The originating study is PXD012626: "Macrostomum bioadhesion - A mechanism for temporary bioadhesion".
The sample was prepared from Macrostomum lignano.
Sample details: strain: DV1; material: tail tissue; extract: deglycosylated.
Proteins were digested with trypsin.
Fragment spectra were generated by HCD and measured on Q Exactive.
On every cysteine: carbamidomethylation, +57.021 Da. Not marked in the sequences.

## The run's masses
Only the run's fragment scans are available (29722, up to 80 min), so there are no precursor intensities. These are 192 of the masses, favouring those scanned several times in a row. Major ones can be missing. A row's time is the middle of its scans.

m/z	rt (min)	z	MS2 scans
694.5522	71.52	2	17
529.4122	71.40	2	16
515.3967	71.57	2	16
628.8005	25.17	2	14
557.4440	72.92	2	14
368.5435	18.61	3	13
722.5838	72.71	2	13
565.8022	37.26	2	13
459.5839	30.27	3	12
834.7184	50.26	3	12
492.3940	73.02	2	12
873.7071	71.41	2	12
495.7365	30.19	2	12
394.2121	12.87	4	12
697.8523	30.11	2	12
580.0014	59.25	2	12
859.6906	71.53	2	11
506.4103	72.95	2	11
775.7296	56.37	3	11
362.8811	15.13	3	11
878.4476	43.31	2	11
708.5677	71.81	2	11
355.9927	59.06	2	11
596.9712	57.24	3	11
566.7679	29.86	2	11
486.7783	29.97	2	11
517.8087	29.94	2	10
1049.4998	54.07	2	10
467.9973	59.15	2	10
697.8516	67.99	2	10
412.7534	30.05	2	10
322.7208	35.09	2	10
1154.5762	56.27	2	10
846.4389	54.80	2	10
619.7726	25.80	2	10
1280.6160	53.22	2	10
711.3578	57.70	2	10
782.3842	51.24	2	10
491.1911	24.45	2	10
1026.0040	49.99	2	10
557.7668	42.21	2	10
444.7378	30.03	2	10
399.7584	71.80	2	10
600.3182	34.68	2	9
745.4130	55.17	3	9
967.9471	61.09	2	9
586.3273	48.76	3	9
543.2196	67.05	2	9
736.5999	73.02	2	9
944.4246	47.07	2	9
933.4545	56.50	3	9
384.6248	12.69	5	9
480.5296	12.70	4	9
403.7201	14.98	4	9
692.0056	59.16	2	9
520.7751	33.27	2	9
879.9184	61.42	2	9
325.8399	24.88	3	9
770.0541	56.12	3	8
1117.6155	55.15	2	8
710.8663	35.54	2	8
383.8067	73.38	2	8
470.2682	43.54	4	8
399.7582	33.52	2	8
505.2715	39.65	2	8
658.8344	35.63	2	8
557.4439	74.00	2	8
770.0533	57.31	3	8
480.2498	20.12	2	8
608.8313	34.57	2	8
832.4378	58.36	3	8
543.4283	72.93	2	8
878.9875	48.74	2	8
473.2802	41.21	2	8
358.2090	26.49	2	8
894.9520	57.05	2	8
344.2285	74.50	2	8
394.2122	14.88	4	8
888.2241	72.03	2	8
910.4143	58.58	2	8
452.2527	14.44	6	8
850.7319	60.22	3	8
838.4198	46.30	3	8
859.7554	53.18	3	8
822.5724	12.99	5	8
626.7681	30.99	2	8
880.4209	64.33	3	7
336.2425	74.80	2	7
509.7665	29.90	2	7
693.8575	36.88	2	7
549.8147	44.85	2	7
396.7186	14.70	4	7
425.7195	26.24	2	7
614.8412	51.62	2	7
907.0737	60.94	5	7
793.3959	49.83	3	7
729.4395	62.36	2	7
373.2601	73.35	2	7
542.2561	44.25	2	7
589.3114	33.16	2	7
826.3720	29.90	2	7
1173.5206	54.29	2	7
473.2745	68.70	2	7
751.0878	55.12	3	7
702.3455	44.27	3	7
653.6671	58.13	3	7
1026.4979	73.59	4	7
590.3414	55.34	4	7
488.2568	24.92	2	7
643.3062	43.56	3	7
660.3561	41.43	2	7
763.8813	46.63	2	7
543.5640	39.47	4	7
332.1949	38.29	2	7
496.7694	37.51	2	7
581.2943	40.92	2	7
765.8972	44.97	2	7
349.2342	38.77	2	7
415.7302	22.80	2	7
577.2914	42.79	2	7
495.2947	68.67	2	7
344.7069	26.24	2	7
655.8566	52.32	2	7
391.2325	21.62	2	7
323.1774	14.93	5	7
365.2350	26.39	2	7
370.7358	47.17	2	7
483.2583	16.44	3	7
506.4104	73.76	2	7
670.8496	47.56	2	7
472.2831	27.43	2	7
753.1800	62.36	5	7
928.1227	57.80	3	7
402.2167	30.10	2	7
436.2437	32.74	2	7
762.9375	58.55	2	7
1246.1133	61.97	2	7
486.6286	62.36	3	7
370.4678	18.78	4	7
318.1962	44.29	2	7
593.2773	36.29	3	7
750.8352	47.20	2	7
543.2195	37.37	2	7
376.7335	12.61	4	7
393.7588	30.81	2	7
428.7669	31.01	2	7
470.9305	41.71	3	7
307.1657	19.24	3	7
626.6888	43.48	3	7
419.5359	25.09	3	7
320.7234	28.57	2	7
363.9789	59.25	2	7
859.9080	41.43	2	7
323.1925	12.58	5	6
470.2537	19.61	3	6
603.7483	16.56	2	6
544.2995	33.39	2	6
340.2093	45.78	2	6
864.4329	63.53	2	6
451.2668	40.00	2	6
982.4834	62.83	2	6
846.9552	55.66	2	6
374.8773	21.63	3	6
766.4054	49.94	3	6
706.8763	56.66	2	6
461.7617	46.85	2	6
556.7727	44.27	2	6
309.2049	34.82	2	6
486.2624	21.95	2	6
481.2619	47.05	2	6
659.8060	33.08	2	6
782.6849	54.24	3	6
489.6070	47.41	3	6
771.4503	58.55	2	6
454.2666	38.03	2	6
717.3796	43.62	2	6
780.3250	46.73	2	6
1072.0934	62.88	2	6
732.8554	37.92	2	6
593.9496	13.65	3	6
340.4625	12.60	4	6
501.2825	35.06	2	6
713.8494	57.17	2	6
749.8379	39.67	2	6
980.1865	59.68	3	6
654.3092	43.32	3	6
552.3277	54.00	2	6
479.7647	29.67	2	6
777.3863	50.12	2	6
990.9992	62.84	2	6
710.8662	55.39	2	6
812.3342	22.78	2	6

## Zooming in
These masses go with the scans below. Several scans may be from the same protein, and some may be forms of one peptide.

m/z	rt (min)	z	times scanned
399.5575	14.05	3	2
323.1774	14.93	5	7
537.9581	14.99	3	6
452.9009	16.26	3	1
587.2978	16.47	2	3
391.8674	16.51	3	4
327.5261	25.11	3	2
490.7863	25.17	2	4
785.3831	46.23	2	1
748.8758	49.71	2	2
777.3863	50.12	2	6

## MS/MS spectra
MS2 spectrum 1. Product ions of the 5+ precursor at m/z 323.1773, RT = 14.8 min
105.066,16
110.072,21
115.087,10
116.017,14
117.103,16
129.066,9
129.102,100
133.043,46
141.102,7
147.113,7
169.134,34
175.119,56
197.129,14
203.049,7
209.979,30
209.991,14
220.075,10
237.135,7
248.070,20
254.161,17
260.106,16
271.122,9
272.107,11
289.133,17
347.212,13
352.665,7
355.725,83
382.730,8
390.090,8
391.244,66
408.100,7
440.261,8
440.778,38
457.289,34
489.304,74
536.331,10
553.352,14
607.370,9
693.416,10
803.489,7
Best candidate: VCSCKPVAPRPGKR
Confidence in the match: very strong
From: VWFA domain-containing protein (BOX15_Mlig028212g1, A0A267GD50)
Identified fragments:
105.066,16 "unknown"
110.072,21 "unknown"
115.087,10 "unknown"
116.017,14 "unknown"
117.103,16 "unknown"
129.066,9 "unknown"
129.102,100 "unknown"
133.043,46 "imm. C(cam)"
141.102,7 "unknown"
147.113,7 "unknown"
169.134,34 "internal PV-CO"
175.119,56 "y1"
197.129,14 "internal PV"
203.049,7 "unknown"
209.979,30 "unknown"
209.991,14 "unknown"
220.075,10 "internal CS-CO"
237.135,7 "unknown"
248.070,20 "internal CS"
254.161,17 "internal PR"
260.106,16 "b2"
271.122,9 "unknown"
272.107,11 "unknown"
289.133,17 "internal CK"
347.212,13 "y6-NH3^2"
352.665,7 "unknown"
355.725,83 "y6^2"
382.730,8 "y7-NH3^2"
390.090,8 "internal CSC-H2O"
391.244,66 "y7^2"
408.100,7 "internal CSC"
440.261,8 "y4-NH3"
440.778,38 "y8^2"
457.289,34 "y4"
489.304,74 "y9^2"
536.331,10 "internal PRPGK"
553.352,14 "y10^2"
607.370,9 "unknown"
693.416,10 "y6-NH3"
803.489,7 "unknown"

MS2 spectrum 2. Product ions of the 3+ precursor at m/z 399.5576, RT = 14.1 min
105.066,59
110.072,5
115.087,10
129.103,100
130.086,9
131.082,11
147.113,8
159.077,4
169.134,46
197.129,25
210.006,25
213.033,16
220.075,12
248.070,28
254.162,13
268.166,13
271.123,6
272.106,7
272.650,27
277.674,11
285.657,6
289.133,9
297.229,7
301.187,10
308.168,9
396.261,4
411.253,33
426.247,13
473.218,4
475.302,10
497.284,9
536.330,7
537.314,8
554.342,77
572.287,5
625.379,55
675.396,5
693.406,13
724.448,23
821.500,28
Best candidate: SCKPVAPRPGK
Confidence in the match: very strong
From: VWFA domain-containing protein (BOX15_Mlig028212g1, A0A267GD50)
Identified fragments:
105.066,59 "unknown"
110.072,5 "unknown"
115.087,10 "unknown"
129.103,100 "y1-H2O"
130.086,9 "y1-NH3"
131.082,11 "unknown"
147.113,8 "y1"
159.077,4 "unknown"
169.134,46 "internal PV-CO"
197.129,25 "internal PV"
210.006,25 "unknown"
213.033,16 "unknown"
220.075,12 "a2"
248.070,28 "b2"
254.162,13 "internal PR"
268.166,13 "internal PVA"
271.123,6 "unknown"
272.106,7 "unknown"
272.650,27 "unknown"
277.674,11 "y5^2"
285.657,6 "unknown"
289.133,9 "internal CK"
297.229,7 "unknown"
301.187,10 "y3"
308.168,9 "unknown"
396.261,4 "internal KPVA"
411.253,33 "y8^2"
426.247,13 "unknown"
473.218,4 "b4"
475.302,10 "y9^2"
497.284,9 "unknown"
536.330,7 "unknown"
537.314,8 "y5-NH3"
554.342,77 "y5"
572.287,5 "b5"
625.379,55 "y6"
675.396,5 "unknown"
693.406,13 "unknown"
724.448,23 "y7"
821.500,28 "y8"

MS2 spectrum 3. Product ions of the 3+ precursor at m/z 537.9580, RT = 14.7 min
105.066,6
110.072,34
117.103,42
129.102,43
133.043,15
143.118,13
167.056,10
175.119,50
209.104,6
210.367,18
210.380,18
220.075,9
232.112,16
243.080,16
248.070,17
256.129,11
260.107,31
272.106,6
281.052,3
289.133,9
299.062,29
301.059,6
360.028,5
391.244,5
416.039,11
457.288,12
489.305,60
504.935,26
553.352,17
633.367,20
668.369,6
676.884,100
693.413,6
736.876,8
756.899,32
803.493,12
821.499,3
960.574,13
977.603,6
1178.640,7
Same neutral mass as scan 1, in a different charge state and at about the same time. Recurring here: that scan's b2, y1, y4, y7^2, y9^2 and y10^2.
Best candidate: VCSCKPVAPRPGKR
Confidence in the match: very strong
From: VWFA domain-containing protein (BOX15_Mlig028212g1, A0A267GD50)
Identified fragments:
105.066,6 "unknown"
110.072,34 "unknown"
117.103,42 "unknown"
129.102,43 "unknown"
133.043,15 "imm. C(cam)"
143.118,13 "unknown"
167.056,10 "unknown"
175.119,50 "y1"
209.104,6 "unknown"
210.367,18 "unknown"
210.380,18 "unknown"
220.075,9 "internal CS-CO"
232.112,16 "a2"
243.080,16 "unknown"
248.070,17 "internal CS"
256.129,11 "unknown"
260.107,31 "b2"
272.106,6 "unknown"
281.052,3 "unknown"
289.133,9 "internal CK"
299.062,29 "unknown"
301.059,6 "unknown"
360.028,5 "unknown"
391.244,5 "y7^2"
416.039,11 "unknown"
457.288,12 "y4"
489.305,60 "y9^2"
504.935,26 "y13^3"
553.352,17 "y10^2"
633.367,20 "y11^2"
668.369,6 "y12-NH3^2"
676.884,100 "y12^2"
693.413,6 "y6-NH3"
736.876,8 "unknown"
756.899,32 "y13^2"
803.493,12 "unknown"
821.499,3 "unknown"
960.574,13 "y9-NH3"
977.603,6 "y9"
1178.640,7 "unknown"

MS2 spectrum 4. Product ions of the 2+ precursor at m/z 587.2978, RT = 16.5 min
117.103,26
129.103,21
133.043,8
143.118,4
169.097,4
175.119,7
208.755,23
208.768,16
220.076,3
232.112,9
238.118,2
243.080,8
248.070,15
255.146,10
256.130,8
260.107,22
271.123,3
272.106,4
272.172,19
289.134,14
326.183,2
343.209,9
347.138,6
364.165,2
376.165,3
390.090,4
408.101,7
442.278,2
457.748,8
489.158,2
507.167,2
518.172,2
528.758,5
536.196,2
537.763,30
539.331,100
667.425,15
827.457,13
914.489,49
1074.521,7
Against scan 3, this peptide measures about 438.27 Da lighter. Recurring here: that scan's b2 and y1. Moved by the same mass, divided by the ion's charge: scan 3's y9 to 539.331 (y5 here), y12^2 to 457.748 (y8^2 here), y13^2 to 537.763 (y9^2 here).
Best candidate: VCSCKPVAPR
Confidence in the match: very strong
From: VWFA domain-containing protein (BOX15_Mlig028212g1, A0A267GD50)
Identified fragments:
117.103,26 "unknown"
129.103,21 "unknown"
133.043,8 "imm. C(cam)"
143.118,4 "unknown"
169.097,4 "internal AP"
175.119,7 "y1"
208.755,23 "unknown"
208.768,16 "unknown"
220.076,3 "internal CS-CO"
232.112,9 "a2"
238.118,2 "unknown"
243.080,8 "unknown"
248.070,15 "internal CS"
255.146,10 "y2-NH3"
256.130,8 "unknown"
260.107,22 "b2"
271.123,3 "unknown"
272.106,4 "unknown"
272.172,19 "y2"
289.134,14 "internal CK"
326.183,2 "y3-NH3"
343.209,9 "y3"
347.138,6 "b3"
364.165,2 "unknown"
376.165,3 "internal SCK"
390.090,4 "internal CSC-H2O"
408.101,7 "internal CSC"
442.278,2 "y4"
457.748,8 "y8^2"
489.158,2 "b4-H2O"
507.167,2 "b4"
518.172,2 "unknown"
528.758,5 "y9-H2O^2"
536.196,2 "internal CSCK"
537.763,30 "y9^2"
539.331,100 "y5"
667.425,15 "y6"
827.457,13 "y7"
914.489,49 "y8"
1074.521,7 "y9"

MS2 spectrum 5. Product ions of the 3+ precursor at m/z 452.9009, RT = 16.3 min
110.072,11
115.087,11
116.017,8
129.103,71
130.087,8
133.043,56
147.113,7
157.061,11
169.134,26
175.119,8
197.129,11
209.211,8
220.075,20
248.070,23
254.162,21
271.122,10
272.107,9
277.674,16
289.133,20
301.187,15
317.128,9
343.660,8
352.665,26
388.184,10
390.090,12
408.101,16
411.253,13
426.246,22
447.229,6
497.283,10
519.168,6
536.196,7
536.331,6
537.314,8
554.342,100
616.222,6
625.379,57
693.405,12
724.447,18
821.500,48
Relative to scan 2, the neutral mass is about 160.03 Da heavier. Shared peaks include that scan's y1, y3, y5, y5^2, y6, y7, y8 and y8^2. Shifted by that mass: scan 2's b2 to 408.101 (b3 here).
Best candidate: CSCKPVAPRPGK
Confidence in the match: very strong
From: VWFA domain-containing protein (BOX15_Mlig028212g1, A0A267GD50)
Identified fragments:
110.072,11 "unknown"
115.087,11 "unknown"
116.017,8 "unknown"
129.103,71 "y1-H2O"
130.087,8 "y1-NH3"
133.043,56 "a1"
147.113,7 "y1"
157.061,11 "unknown"
169.134,26 "internal PV-CO"
175.119,8 "unknown"
197.129,11 "internal PV"
209.211,8 "unknown"
220.075,20 "a2"
248.070,23 "b2"
254.162,21 "internal PR"
271.122,10 "unknown"
272.107,9 "unknown"
277.674,16 "y5^2"
289.133,20 "internal CK"
301.187,15 "y3"
317.128,9 "b5^2"
343.660,8 "unknown"
352.665,26 "unknown"
388.184,10 "unknown"
390.090,12 "b3-H2O"
408.101,16 "b3"
411.253,13 "y8^2"
426.246,22 "unknown"
447.229,6 "precursor-NH3^3"
497.283,10 "unknown"
519.168,6 "b4-NH3"
536.196,7 "b4"
536.331,6 "unknown"
537.314,8 "y5-NH3"
554.342,100 "y5"
616.222,6 "b5-NH3"
625.379,57 "y6"
693.405,12 "unknown"
724.447,18 "y7"
821.500,48 "y8"

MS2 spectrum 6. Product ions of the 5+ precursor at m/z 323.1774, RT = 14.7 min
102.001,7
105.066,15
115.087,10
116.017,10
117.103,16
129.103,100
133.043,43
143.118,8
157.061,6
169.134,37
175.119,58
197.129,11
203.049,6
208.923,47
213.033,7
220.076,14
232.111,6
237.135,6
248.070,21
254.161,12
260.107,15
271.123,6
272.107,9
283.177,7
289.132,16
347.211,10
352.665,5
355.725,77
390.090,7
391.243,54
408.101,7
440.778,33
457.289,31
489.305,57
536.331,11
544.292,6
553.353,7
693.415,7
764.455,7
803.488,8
The same precursor as scan 1 and at about the same time. The peaks in common include that scan's b2, y1, y4, y6^2, y7^2, y8^2, y9^2 and y10^2.
Best candidate: VCSCKPVAPRPGKR
Confidence in the match: very strong
From: VWFA domain-containing protein (BOX15_Mlig028212g1, A0A267GD50)
Identified fragments:
102.001,7 "unknown"
105.066,15 "unknown"
115.087,10 "unknown"
116.017,10 "unknown"
117.103,16 "unknown"
129.103,100 "unknown"
133.043,43 "imm. C(cam)"
143.118,8 "unknown"
157.061,6 "unknown"
169.134,37 "internal PV-CO"
175.119,58 "y1"
197.129,11 "internal PV"
203.049,6 "unknown"
208.923,47 "unknown"
213.033,7 "unknown"
220.076,14 "internal CS-CO"
232.111,6 "a2"
237.135,6 "unknown"
248.070,21 "internal CS"
254.161,12 "internal PR"
260.107,15 "b2"
271.123,6 "unknown"
272.107,9 "unknown"
283.177,7 "internal PGK"
289.132,16 "internal CK"
347.211,10 "y6-NH3^2"
352.665,5 "unknown"
355.725,77 "y6^2"
390.090,7 "internal CSC-H2O"
391.243,54 "y7^2"
408.101,7 "internal CSC"
440.778,33 "y8^2"
457.289,31 "y4"
489.305,57 "y9^2"
536.331,11 "internal PRPGK"
544.292,6 "unknown"
553.353,7 "y10^2"
693.415,7 "y6-NH3"
764.455,7 "y7-NH3"
803.488,8 "unknown"

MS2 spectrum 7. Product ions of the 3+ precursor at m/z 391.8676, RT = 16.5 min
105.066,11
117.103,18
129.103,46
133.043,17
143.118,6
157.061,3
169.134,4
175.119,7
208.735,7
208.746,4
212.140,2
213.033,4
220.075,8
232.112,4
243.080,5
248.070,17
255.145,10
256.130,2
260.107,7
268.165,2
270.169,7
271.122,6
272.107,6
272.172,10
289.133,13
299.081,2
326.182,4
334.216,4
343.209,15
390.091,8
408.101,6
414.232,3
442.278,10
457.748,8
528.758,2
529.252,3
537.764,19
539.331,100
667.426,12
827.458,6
The same neutral mass as scan 4, in a different charge state and at about the same time. Shared peaks include that scan's y2, y3, y4, y5, y6, y7, y8^2 and y9^2.
Best candidate: VCSCKPVAPR
Confidence in the match: very strong
From: VWFA domain-containing protein (BOX15_Mlig028212g1, A0A267GD50)
Identified fragments:
105.066,11 "unknown"
117.103,18 "unknown"
129.103,46 "unknown"
133.043,17 "imm. C(cam)"
143.118,6 "unknown"
157.061,3 "unknown"
169.134,4 "unknown"
175.119,7 "y1"
208.735,7 "unknown"
208.746,4 "unknown"
212.140,2 "unknown"
213.033,4 "unknown"
220.075,8 "internal CS-CO"
232.112,4 "a2"
243.080,5 "unknown"
248.070,17 "internal CS"
255.145,10 "y2-NH3"
256.130,2 "unknown"
260.107,7 "b2"
268.165,2 "internal PVA"
270.169,7 "y5^2"
271.122,6 "unknown"
272.107,6 "unknown"
272.172,10 "y2"
289.133,13 "internal CK"
299.081,2 "unknown"
326.182,4 "y3-NH3"
334.216,4 "y6^2"
343.209,15 "y3"
390.091,8 "internal CSC-H2O"
408.101,6 "internal CSC"
414.232,3 "y7^2"
442.278,10 "y4"
457.748,8 "y8^2"
528.758,2 "y9-H2O^2"
529.252,3 "y9-NH3^2"
537.764,19 "y9^2"
539.331,100 "y5"
667.426,12 "y6"
827.458,6 "y7"

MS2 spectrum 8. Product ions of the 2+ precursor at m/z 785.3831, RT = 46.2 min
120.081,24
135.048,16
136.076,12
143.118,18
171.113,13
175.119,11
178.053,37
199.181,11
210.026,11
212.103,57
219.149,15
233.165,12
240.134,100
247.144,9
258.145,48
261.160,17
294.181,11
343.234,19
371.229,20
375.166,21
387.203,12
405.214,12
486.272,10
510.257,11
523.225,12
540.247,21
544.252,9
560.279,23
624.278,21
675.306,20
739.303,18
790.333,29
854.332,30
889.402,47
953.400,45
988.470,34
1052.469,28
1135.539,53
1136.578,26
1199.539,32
Best candidate: GSLIFVVDDTGSM(ox)GR
Confidence in the match: very strong
From: VWFA domain-containing protein (BOX15_Mlig028212g1, A0A267GD50)
Identified fragments:
120.081,24 "imm. F"
135.048,16 "unknown"
136.076,12 "unknown"
143.118,18 "unknown"
171.113,13 "unknown"
175.119,11 "y1"
178.053,37 "unknown"
199.181,11 "unknown"
210.026,11 "unknown"
212.103,57 "unknown"
219.149,15 "unknown"
233.165,12 "unknown"
240.134,100 "b3-H2O"
247.144,9 "unknown"
258.145,48 "b3"
261.160,17 "unknown"
294.181,11 "unknown"
343.234,19 "a4"
371.229,20 "b4"
375.166,21 "unknown"
387.203,12 "unknown"
405.214,12 "unknown"
486.272,10 "unknown"
510.257,11 "unknown"
523.225,12 "y5"
540.247,21 "unknown"
544.252,9 "unknown"
560.279,23 "y6-CH4SO"
624.278,21 "y6"
675.306,20 "y7-CH4SO"
739.303,18 "y7"
790.333,29 "y8-CH4SO"
854.332,30 "y8"
889.402,47 "y9-CH4SO"
953.400,45 "y9"
988.470,34 "y10-CH4SO"
1052.469,28 "y10"
1135.539,53 "y11-CH4SO"
1136.578,26 "unknown"
1199.539,32 "y11"

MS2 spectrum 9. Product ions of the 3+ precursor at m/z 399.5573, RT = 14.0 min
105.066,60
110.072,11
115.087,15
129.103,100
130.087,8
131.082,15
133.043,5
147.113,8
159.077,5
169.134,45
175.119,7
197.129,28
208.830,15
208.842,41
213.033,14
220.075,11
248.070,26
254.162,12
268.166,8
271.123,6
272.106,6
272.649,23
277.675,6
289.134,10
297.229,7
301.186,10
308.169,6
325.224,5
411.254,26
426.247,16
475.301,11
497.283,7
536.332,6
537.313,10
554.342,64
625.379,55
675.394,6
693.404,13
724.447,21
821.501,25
Same precursor as scan 2 and at about the same time. Shared peaks include that scan's y3, y5, y5^2, y6, y7, y8, y8^2 and y9^2.
Best candidate: SCKPVAPRPGK
Confidence in the match: very strong
From: VWFA domain-containing protein (BOX15_Mlig028212g1, A0A267GD50)
Identified fragments:
105.066,60 "unknown"
110.072,11 "unknown"
115.087,15 "unknown"
129.103,100 "y1-H2O"
130.087,8 "y1-NH3"
131.082,15 "unknown"
133.043,5 "imm. C(cam)"
147.113,8 "y1"
159.077,5 "unknown"
169.134,45 "unknown"
175.119,7 "unknown"
197.129,28 "unknown"
208.830,15 "unknown"
208.842,41 "unknown"
213.033,14 "unknown"
220.075,11 "a2"
248.070,26 "b2"
254.162,12 "unknown"
268.166,8 "internal PVA"
271.123,6 "unknown"
272.106,6 "unknown"
272.649,23 "unknown"
277.675,6 "y5^2"
289.134,10 "unknown"
297.229,7 "unknown"
301.186,10 "y3"
308.169,6 "unknown"
325.224,5 "internal KPV"
411.254,26 "y8^2"
426.247,16 "unknown"
475.301,11 "y9^2"
497.283,7 "unknown"
536.332,6 "unknown"
537.313,10 "y5-NH3"
554.342,64 "y5"
625.379,55 "y6"
675.394,6 "unknown"
693.404,13 "unknown"
724.447,21 "y7"
821.501,25 "y8"

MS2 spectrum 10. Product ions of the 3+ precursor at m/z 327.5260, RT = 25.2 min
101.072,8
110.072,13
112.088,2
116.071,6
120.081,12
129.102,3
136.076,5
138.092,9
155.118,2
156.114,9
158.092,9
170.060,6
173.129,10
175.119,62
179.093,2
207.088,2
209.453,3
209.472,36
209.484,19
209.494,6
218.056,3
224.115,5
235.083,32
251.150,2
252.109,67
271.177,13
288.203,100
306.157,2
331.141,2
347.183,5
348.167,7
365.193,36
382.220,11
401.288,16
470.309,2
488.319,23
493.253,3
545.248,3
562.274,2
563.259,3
Best candidate: NHIQSIIR
Confidence in the match: very strong
From: VWFA domain-containing protein (BOX15_Mlig028212g1, A0A267GD50)
Identified fragments:
101.072,8 "imm. Q"
110.072,13 "imm. H"
112.088,2 "imm. R-NH3"
116.071,6 "unknown"
120.081,12 "unknown"
129.102,3 "unknown"
136.076,5 "unknown"
138.092,9 "unknown"
155.118,2 "unknown"
156.114,9 "unknown"
158.092,9 "y1-NH3"
170.060,6 "unknown"
173.129,10 "unknown"
175.119,62 "y1"
179.093,2 "unknown"
207.088,2 "unknown"
209.453,3 "unknown"
209.472,36 "unknown"
209.484,19 "unknown"
209.494,6 "unknown"
218.056,3 "unknown"
224.115,5 "a2"
235.083,32 "b2-NH3"
251.150,2 "internal HI"
252.109,67 "b2"
271.177,13 "y2-NH3"
288.203,100 "y2"
306.157,2 "unknown"
331.141,2 "unknown"
347.183,5 "unknown"
348.167,7 "b3-NH3"
365.193,36 "b3"
382.220,11 "unknown"
401.288,16 "y3"
470.309,2 "y4-H2O"
488.319,23 "y4"
493.253,3 "b4"
545.248,3 "unknown"
562.274,2 "b5-H2O"
563.259,3 "b5-NH3"

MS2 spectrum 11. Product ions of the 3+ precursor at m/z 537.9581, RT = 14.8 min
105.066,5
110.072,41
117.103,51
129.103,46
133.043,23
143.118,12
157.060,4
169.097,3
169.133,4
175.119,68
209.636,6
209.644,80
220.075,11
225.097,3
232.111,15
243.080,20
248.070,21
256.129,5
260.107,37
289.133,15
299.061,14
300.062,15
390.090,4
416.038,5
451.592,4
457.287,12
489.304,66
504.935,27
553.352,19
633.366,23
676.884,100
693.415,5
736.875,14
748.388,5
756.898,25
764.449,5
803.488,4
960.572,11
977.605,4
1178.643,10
The same precursor as scan 3 and at about the same time. Shared peaks include that scan's y4, y9, y9^2, y10^2, y11^2, y12^2, y13^2 and y13^3.
Best candidate: VCSCKPVAPRPGKR
Confidence in the match: very strong
From: VWFA domain-containing protein (BOX15_Mlig028212g1, A0A267GD50)
Identified fragments:
105.066,5 "unknown"
110.072,41 "unknown"
117.103,51 "unknown"
129.103,46 "unknown"
133.043,23 "imm. C(cam)"
143.118,12 "unknown"
157.060,4 "unknown"
169.097,3 "internal AP"
169.133,4 "unknown"
175.119,68 "y1"
209.636,6 "unknown"
209.644,80 "unknown"
220.075,11 "internal CS-CO"
225.097,3 "unknown"
232.111,15 "a2"
243.080,20 "unknown"
248.070,21 "internal CS"
256.129,5 "unknown"
260.107,37 "b2"
289.133,15 "internal CK"
299.061,14 "unknown"
300.062,15 "unknown"
390.090,4 "unknown"
416.038,5 "unknown"
451.592,4 "y12^3"
457.287,12 "y4"
489.304,66 "y9^2"
504.935,27 "y13^3"
553.352,19 "y10^2"
633.366,23 "y11^2"
676.884,100 "y12^2"
693.415,5 "y6-NH3"
736.875,14 "unknown"
748.388,5 "y13-NH3^2"
756.898,25 "y13^2"
764.449,5 "y7-NH3"
803.488,4 "unknown"
960.572,11 "y9-NH3"
977.605,4 "y9"
1178.643,10 "unknown"

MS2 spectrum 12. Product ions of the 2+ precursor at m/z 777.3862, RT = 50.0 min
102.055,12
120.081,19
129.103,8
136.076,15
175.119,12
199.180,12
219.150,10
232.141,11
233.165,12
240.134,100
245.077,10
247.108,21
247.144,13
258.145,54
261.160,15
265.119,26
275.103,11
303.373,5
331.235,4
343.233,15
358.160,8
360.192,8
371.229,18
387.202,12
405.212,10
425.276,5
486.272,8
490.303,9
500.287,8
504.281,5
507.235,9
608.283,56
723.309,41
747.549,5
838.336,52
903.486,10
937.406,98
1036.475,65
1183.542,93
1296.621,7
Compared with scan 8, this peptide measures about 15.99 Da lighter. The peaks in common include that scan's b3, b4 and y1. Moved by the same mass: scan 8's y5 to 507.235, y6 to 608.283, y7 to 723.309, y8 to 838.336, y9 to 937.406.
Best candidate: GSLIFVVDDTGSMGR
Confidence in the match: very strong
From: VWFA domain-containing protein (BOX15_Mlig028212g1, A0A267GD50)
Identified fragments:
102.055,12 "unknown"
120.081,19 "imm. F"
129.103,8 "unknown"
136.076,15 "unknown"
175.119,12 "y1"
199.180,12 "unknown"
219.150,10 "internal FV-CO"
232.141,11 "y2"
233.165,12 "internal IF-CO"
240.134,100 "b3-H2O"
245.077,10 "unknown"
247.108,21 "unknown"
247.144,13 "internal FV"
258.145,54 "b3"
261.160,15 "internal IF"
265.119,26 "unknown"
275.103,11 "unknown"
303.373,5 "unknown"
331.235,4 "unknown"
343.233,15 "a4"
358.160,8 "unknown"
360.192,8 "unknown"
371.229,18 "b4"
387.202,12 "unknown"
405.212,10 "unknown"
425.276,5 "unknown"
486.272,8 "unknown"
490.303,9 "unknown"
500.287,8 "b5-H2O"
504.281,5 "unknown"
507.235,9 "y5"
608.283,56 "y6"
723.309,41 "y7"
747.549,5 "unknown"
838.336,52 "y8"
903.486,10 "unknown"
937.406,98 "y9"
1036.475,65 "y10"
1183.542,93 "y11"
1296.621,7 "y12"

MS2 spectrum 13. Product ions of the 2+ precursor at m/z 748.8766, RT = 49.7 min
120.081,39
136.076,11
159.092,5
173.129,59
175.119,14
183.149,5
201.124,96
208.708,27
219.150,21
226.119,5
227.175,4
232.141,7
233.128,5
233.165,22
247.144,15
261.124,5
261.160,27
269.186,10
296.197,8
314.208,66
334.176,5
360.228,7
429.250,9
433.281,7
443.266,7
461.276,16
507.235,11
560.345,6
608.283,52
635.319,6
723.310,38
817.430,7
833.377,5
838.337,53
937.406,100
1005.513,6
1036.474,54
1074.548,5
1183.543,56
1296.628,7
Relative to scan 12, this peptide measures about 57.02 Da lighter. The peaks in common include that scan's y5, y6, y7, y8, y9, y10, y11 and y12. Moved by the same mass: that scan's b3 to 201.124 (b2 here), b4 to 314.208 (b3 here).
Best candidate: SLIFVVDDTGSMGR
Confidence in the match: very strong
From: VWFA domain-containing protein (BOX15_Mlig028212g1, A0A267GD50)
Identified fragments:
120.081,39 "imm. F"
136.076,11 "unknown"
159.092,5 "unknown"
173.129,59 "a2"
175.119,14 "y1"
183.149,5 "unknown"
201.124,96 "b2"
208.708,27 "unknown"
219.150,21 "internal FV-CO"
226.119,5 "unknown"
227.175,4 "internal LI"
232.141,7 "y2"
233.128,5 "unknown"
233.165,22 "internal IF-CO"
247.144,15 "internal FV"
261.124,5 "unknown"
261.160,27 "internal IF"
269.186,10 "unknown"
296.197,8 "b3-H2O"
314.208,66 "b3"
334.176,5 "unknown"
360.228,7 "internal IFV"
429.250,9 "unknown"
433.281,7 "a4"
443.266,7 "b4-H2O"
461.276,16 "b4"
507.235,11 "y5"
560.345,6 "b5"
608.283,52 "y6"
635.319,6 "unknown"
723.310,38 "y7"
817.430,7 "unknown"
833.377,5 "unknown"
838.337,53 "y8"
937.406,100 "y9"
1005.513,6 "unknown"
1036.474,54 "y10"
1074.548,5 "unknown"
1183.543,56 "y11"
1296.628,7 "y12"

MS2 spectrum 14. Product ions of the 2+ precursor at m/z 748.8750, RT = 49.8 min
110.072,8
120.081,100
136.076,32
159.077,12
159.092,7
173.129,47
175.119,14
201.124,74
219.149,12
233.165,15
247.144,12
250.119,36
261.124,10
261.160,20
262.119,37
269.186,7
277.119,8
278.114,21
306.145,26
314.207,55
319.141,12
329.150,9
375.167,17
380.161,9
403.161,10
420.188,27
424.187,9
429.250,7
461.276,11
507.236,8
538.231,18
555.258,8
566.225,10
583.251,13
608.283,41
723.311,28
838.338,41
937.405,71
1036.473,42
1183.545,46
Same precursor as scan 13 and at about the same time. The peaks in common include that scan's y1, y5, y6, y7, y8, y9, y10 and y11.
Best candidate: SLIFVVDDTGSMGR
Confidence in the match: very strong
From: VWFA domain-containing protein (BOX15_Mlig028212g1, A0A267GD50)
Identified fragments:
110.072,8 "unknown"
120.081,100 "imm. F"
136.076,32 "unknown"
159.077,12 "internal TG"
159.092,7 "unknown"
173.129,47 "a2"
175.119,14 "y1"
201.124,74 "b2"
219.149,12 "internal FV-CO"
233.165,15 "internal IF-CO"
247.144,12 "internal FV"
250.119,36 "unknown"
261.124,10 "unknown"
261.160,20 "internal IF"
262.119,37 "unknown"
269.186,7 "unknown"
277.119,8 "unknown"
278.114,21 "unknown"
306.145,26 "unknown"
314.207,55 "b3"
319.141,12 "unknown"
329.150,9 "unknown"
375.167,17 "unknown"
380.161,9 "unknown"
403.161,10 "unknown"
420.188,27 "unknown"
424.187,9 "unknown"
429.250,7 "unknown"
461.276,11 "b4"
507.236,8 "y5"
538.231,18 "unknown"
555.258,8 "unknown"
566.225,10 "unknown"
583.251,13 "unknown"
608.283,41 "y6"
723.311,28 "y7"
838.338,41 "y8"
937.405,71 "y9"
1036.473,42 "y10"
1183.545,46 "y11"

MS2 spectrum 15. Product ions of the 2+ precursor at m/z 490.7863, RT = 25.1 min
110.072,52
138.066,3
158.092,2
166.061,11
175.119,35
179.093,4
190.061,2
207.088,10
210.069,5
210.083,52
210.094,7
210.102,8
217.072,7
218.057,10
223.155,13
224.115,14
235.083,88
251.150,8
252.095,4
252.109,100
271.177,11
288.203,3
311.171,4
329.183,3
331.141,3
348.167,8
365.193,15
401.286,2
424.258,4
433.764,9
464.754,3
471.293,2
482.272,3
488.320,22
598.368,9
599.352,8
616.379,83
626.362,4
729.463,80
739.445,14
Same neutral mass as scan 10, in a different charge state and at about the same time. Recurring here: scan 10's b2, b3, y1, y2, y3 and y4.
Best candidate: NHIQSIIR
Confidence in the match: very strong
From: VWFA domain-containing protein (BOX15_Mlig028212g1, A0A267GD50)
Identified fragments:
110.072,52 "imm. H"
138.066,3 "unknown"
158.092,2 "y1-NH3"
166.061,11 "unknown"
175.119,35 "y1"
179.093,4 "unknown"
190.061,2 "unknown"
207.088,10 "unknown"
210.069,5 "unknown"
210.083,52 "unknown"
210.094,7 "unknown"
210.102,8 "unknown"
217.072,7 "unknown"
218.057,10 "unknown"
223.155,13 "internal HI-CO"
224.115,14 "a2"
235.083,88 "b2-NH3"
251.150,8 "internal HI"
252.095,4 "unknown"
252.109,100 "b2"
271.177,11 "y2-NH3"
288.203,3 "y2"
311.171,4 "internal IQS-H2O"
329.183,3 "internal IQS"
331.141,3 "unknown"
348.167,8 "b3-NH3"
365.193,15 "b3"
401.286,2 "y3"
424.258,4 "unknown"
433.764,9 "y7^2"
464.754,3 "unknown"
471.293,2 "y4-NH3"
482.272,3 "precursor-NH3^2"
488.320,22 "y4"
598.368,9 "y5-H2O"
599.352,8 "y5-NH3"
616.379,83 "y5"
626.362,4 "unknown"
729.463,80 "y6"
739.445,14 "unknown"

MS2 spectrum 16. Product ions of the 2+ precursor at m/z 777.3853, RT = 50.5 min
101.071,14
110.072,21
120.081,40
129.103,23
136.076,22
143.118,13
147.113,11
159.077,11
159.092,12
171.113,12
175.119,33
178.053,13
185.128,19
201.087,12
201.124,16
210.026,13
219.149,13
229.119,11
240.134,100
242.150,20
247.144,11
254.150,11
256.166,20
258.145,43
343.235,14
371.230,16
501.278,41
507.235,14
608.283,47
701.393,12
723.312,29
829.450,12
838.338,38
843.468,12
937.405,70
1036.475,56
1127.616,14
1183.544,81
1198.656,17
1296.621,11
Same precursor as scan 12 and at about the same time. The peaks in common include scan 12's y5, y6, y7, y8, y9, y10, y11 and y12.
Best candidate: GSLIFVVDDTGSMGR
Confidence in the match: very strong
From: VWFA domain-containing protein (BOX15_Mlig028212g1, A0A267GD50)
Identified fragments:
101.071,14 "unknown"
110.072,21 "unknown"
120.081,40 "imm. F"
129.103,23 "unknown"
136.076,22 "unknown"
143.118,13 "unknown"
147.113,11 "unknown"
159.077,11 "internal TG"
159.092,12 "unknown"
171.113,12 "unknown"
175.119,33 "y1"
178.053,13 "unknown"
185.128,19 "unknown"
201.087,12 "unknown"
201.124,16 "internal SL"
210.026,13 "unknown"
219.149,13 "internal FV-CO"
229.119,11 "unknown"
240.134,100 "b3-H2O"
242.150,20 "unknown"
247.144,11 "internal FV"
254.150,11 "unknown"
256.166,20 "unknown"
258.145,43 "b3"
343.235,14 "a4"
371.230,16 "b4"
501.278,41 "unknown"
507.235,14 "y5"
608.283,47 "y6"
701.393,12 "unknown"
723.312,29 "y7"
829.450,12 "unknown"
838.338,38 "y8"
843.468,12 "unknown"
937.405,70 "y9"
1036.475,56 "y10"
1127.616,14 "unknown"
1183.544,81 "y11"
1198.656,17 "unknown"
1296.621,11 "y12"

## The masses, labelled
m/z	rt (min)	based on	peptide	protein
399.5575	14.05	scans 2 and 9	SCKPVAPRPGK	VWFA domain-containing protein (A0A267GD50)
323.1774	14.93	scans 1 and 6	VCSCKPVAPRPGKR	VWFA domain-containing protein (A0A267GD50)
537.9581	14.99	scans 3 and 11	VCSCKPVAPRPGKR	VWFA domain-containing protein (A0A267GD50)
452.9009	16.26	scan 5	CSCKPVAPRPGK	VWFA domain-containing protein (A0A267GD50)
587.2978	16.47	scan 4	VCSCKPVAPR	VWFA domain-containing protein (A0A267GD50)
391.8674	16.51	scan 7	VCSCKPVAPR	VWFA domain-containing protein (A0A267GD50)
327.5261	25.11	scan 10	NHIQSIIR	VWFA domain-containing protein (A0A267GD50)
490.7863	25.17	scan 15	NHIQSIIR	VWFA domain-containing protein (A0A267GD50)
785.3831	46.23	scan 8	GSLIFVVDDTGSM(ox)GR	VWFA domain-containing protein (A0A267GD50)
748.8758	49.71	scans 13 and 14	SLIFVVDDTGSMGR	VWFA domain-containing protein (A0A267GD50)
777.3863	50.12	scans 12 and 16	GSLIFVVDDTGSMGR	VWFA domain-containing protein (A0A267GD50)

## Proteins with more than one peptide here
- Scans 1, 2, 3, 4, 5, 6, 7, 8, 9, 10, 11, 12, 13, 14, 15 and 16: 7 peptides of VWFA domain-containing protein (BOX15_Mlig028212g1, A0A267GD50). These scans cover residues 39-67 and 74-81 of its 1691 residues.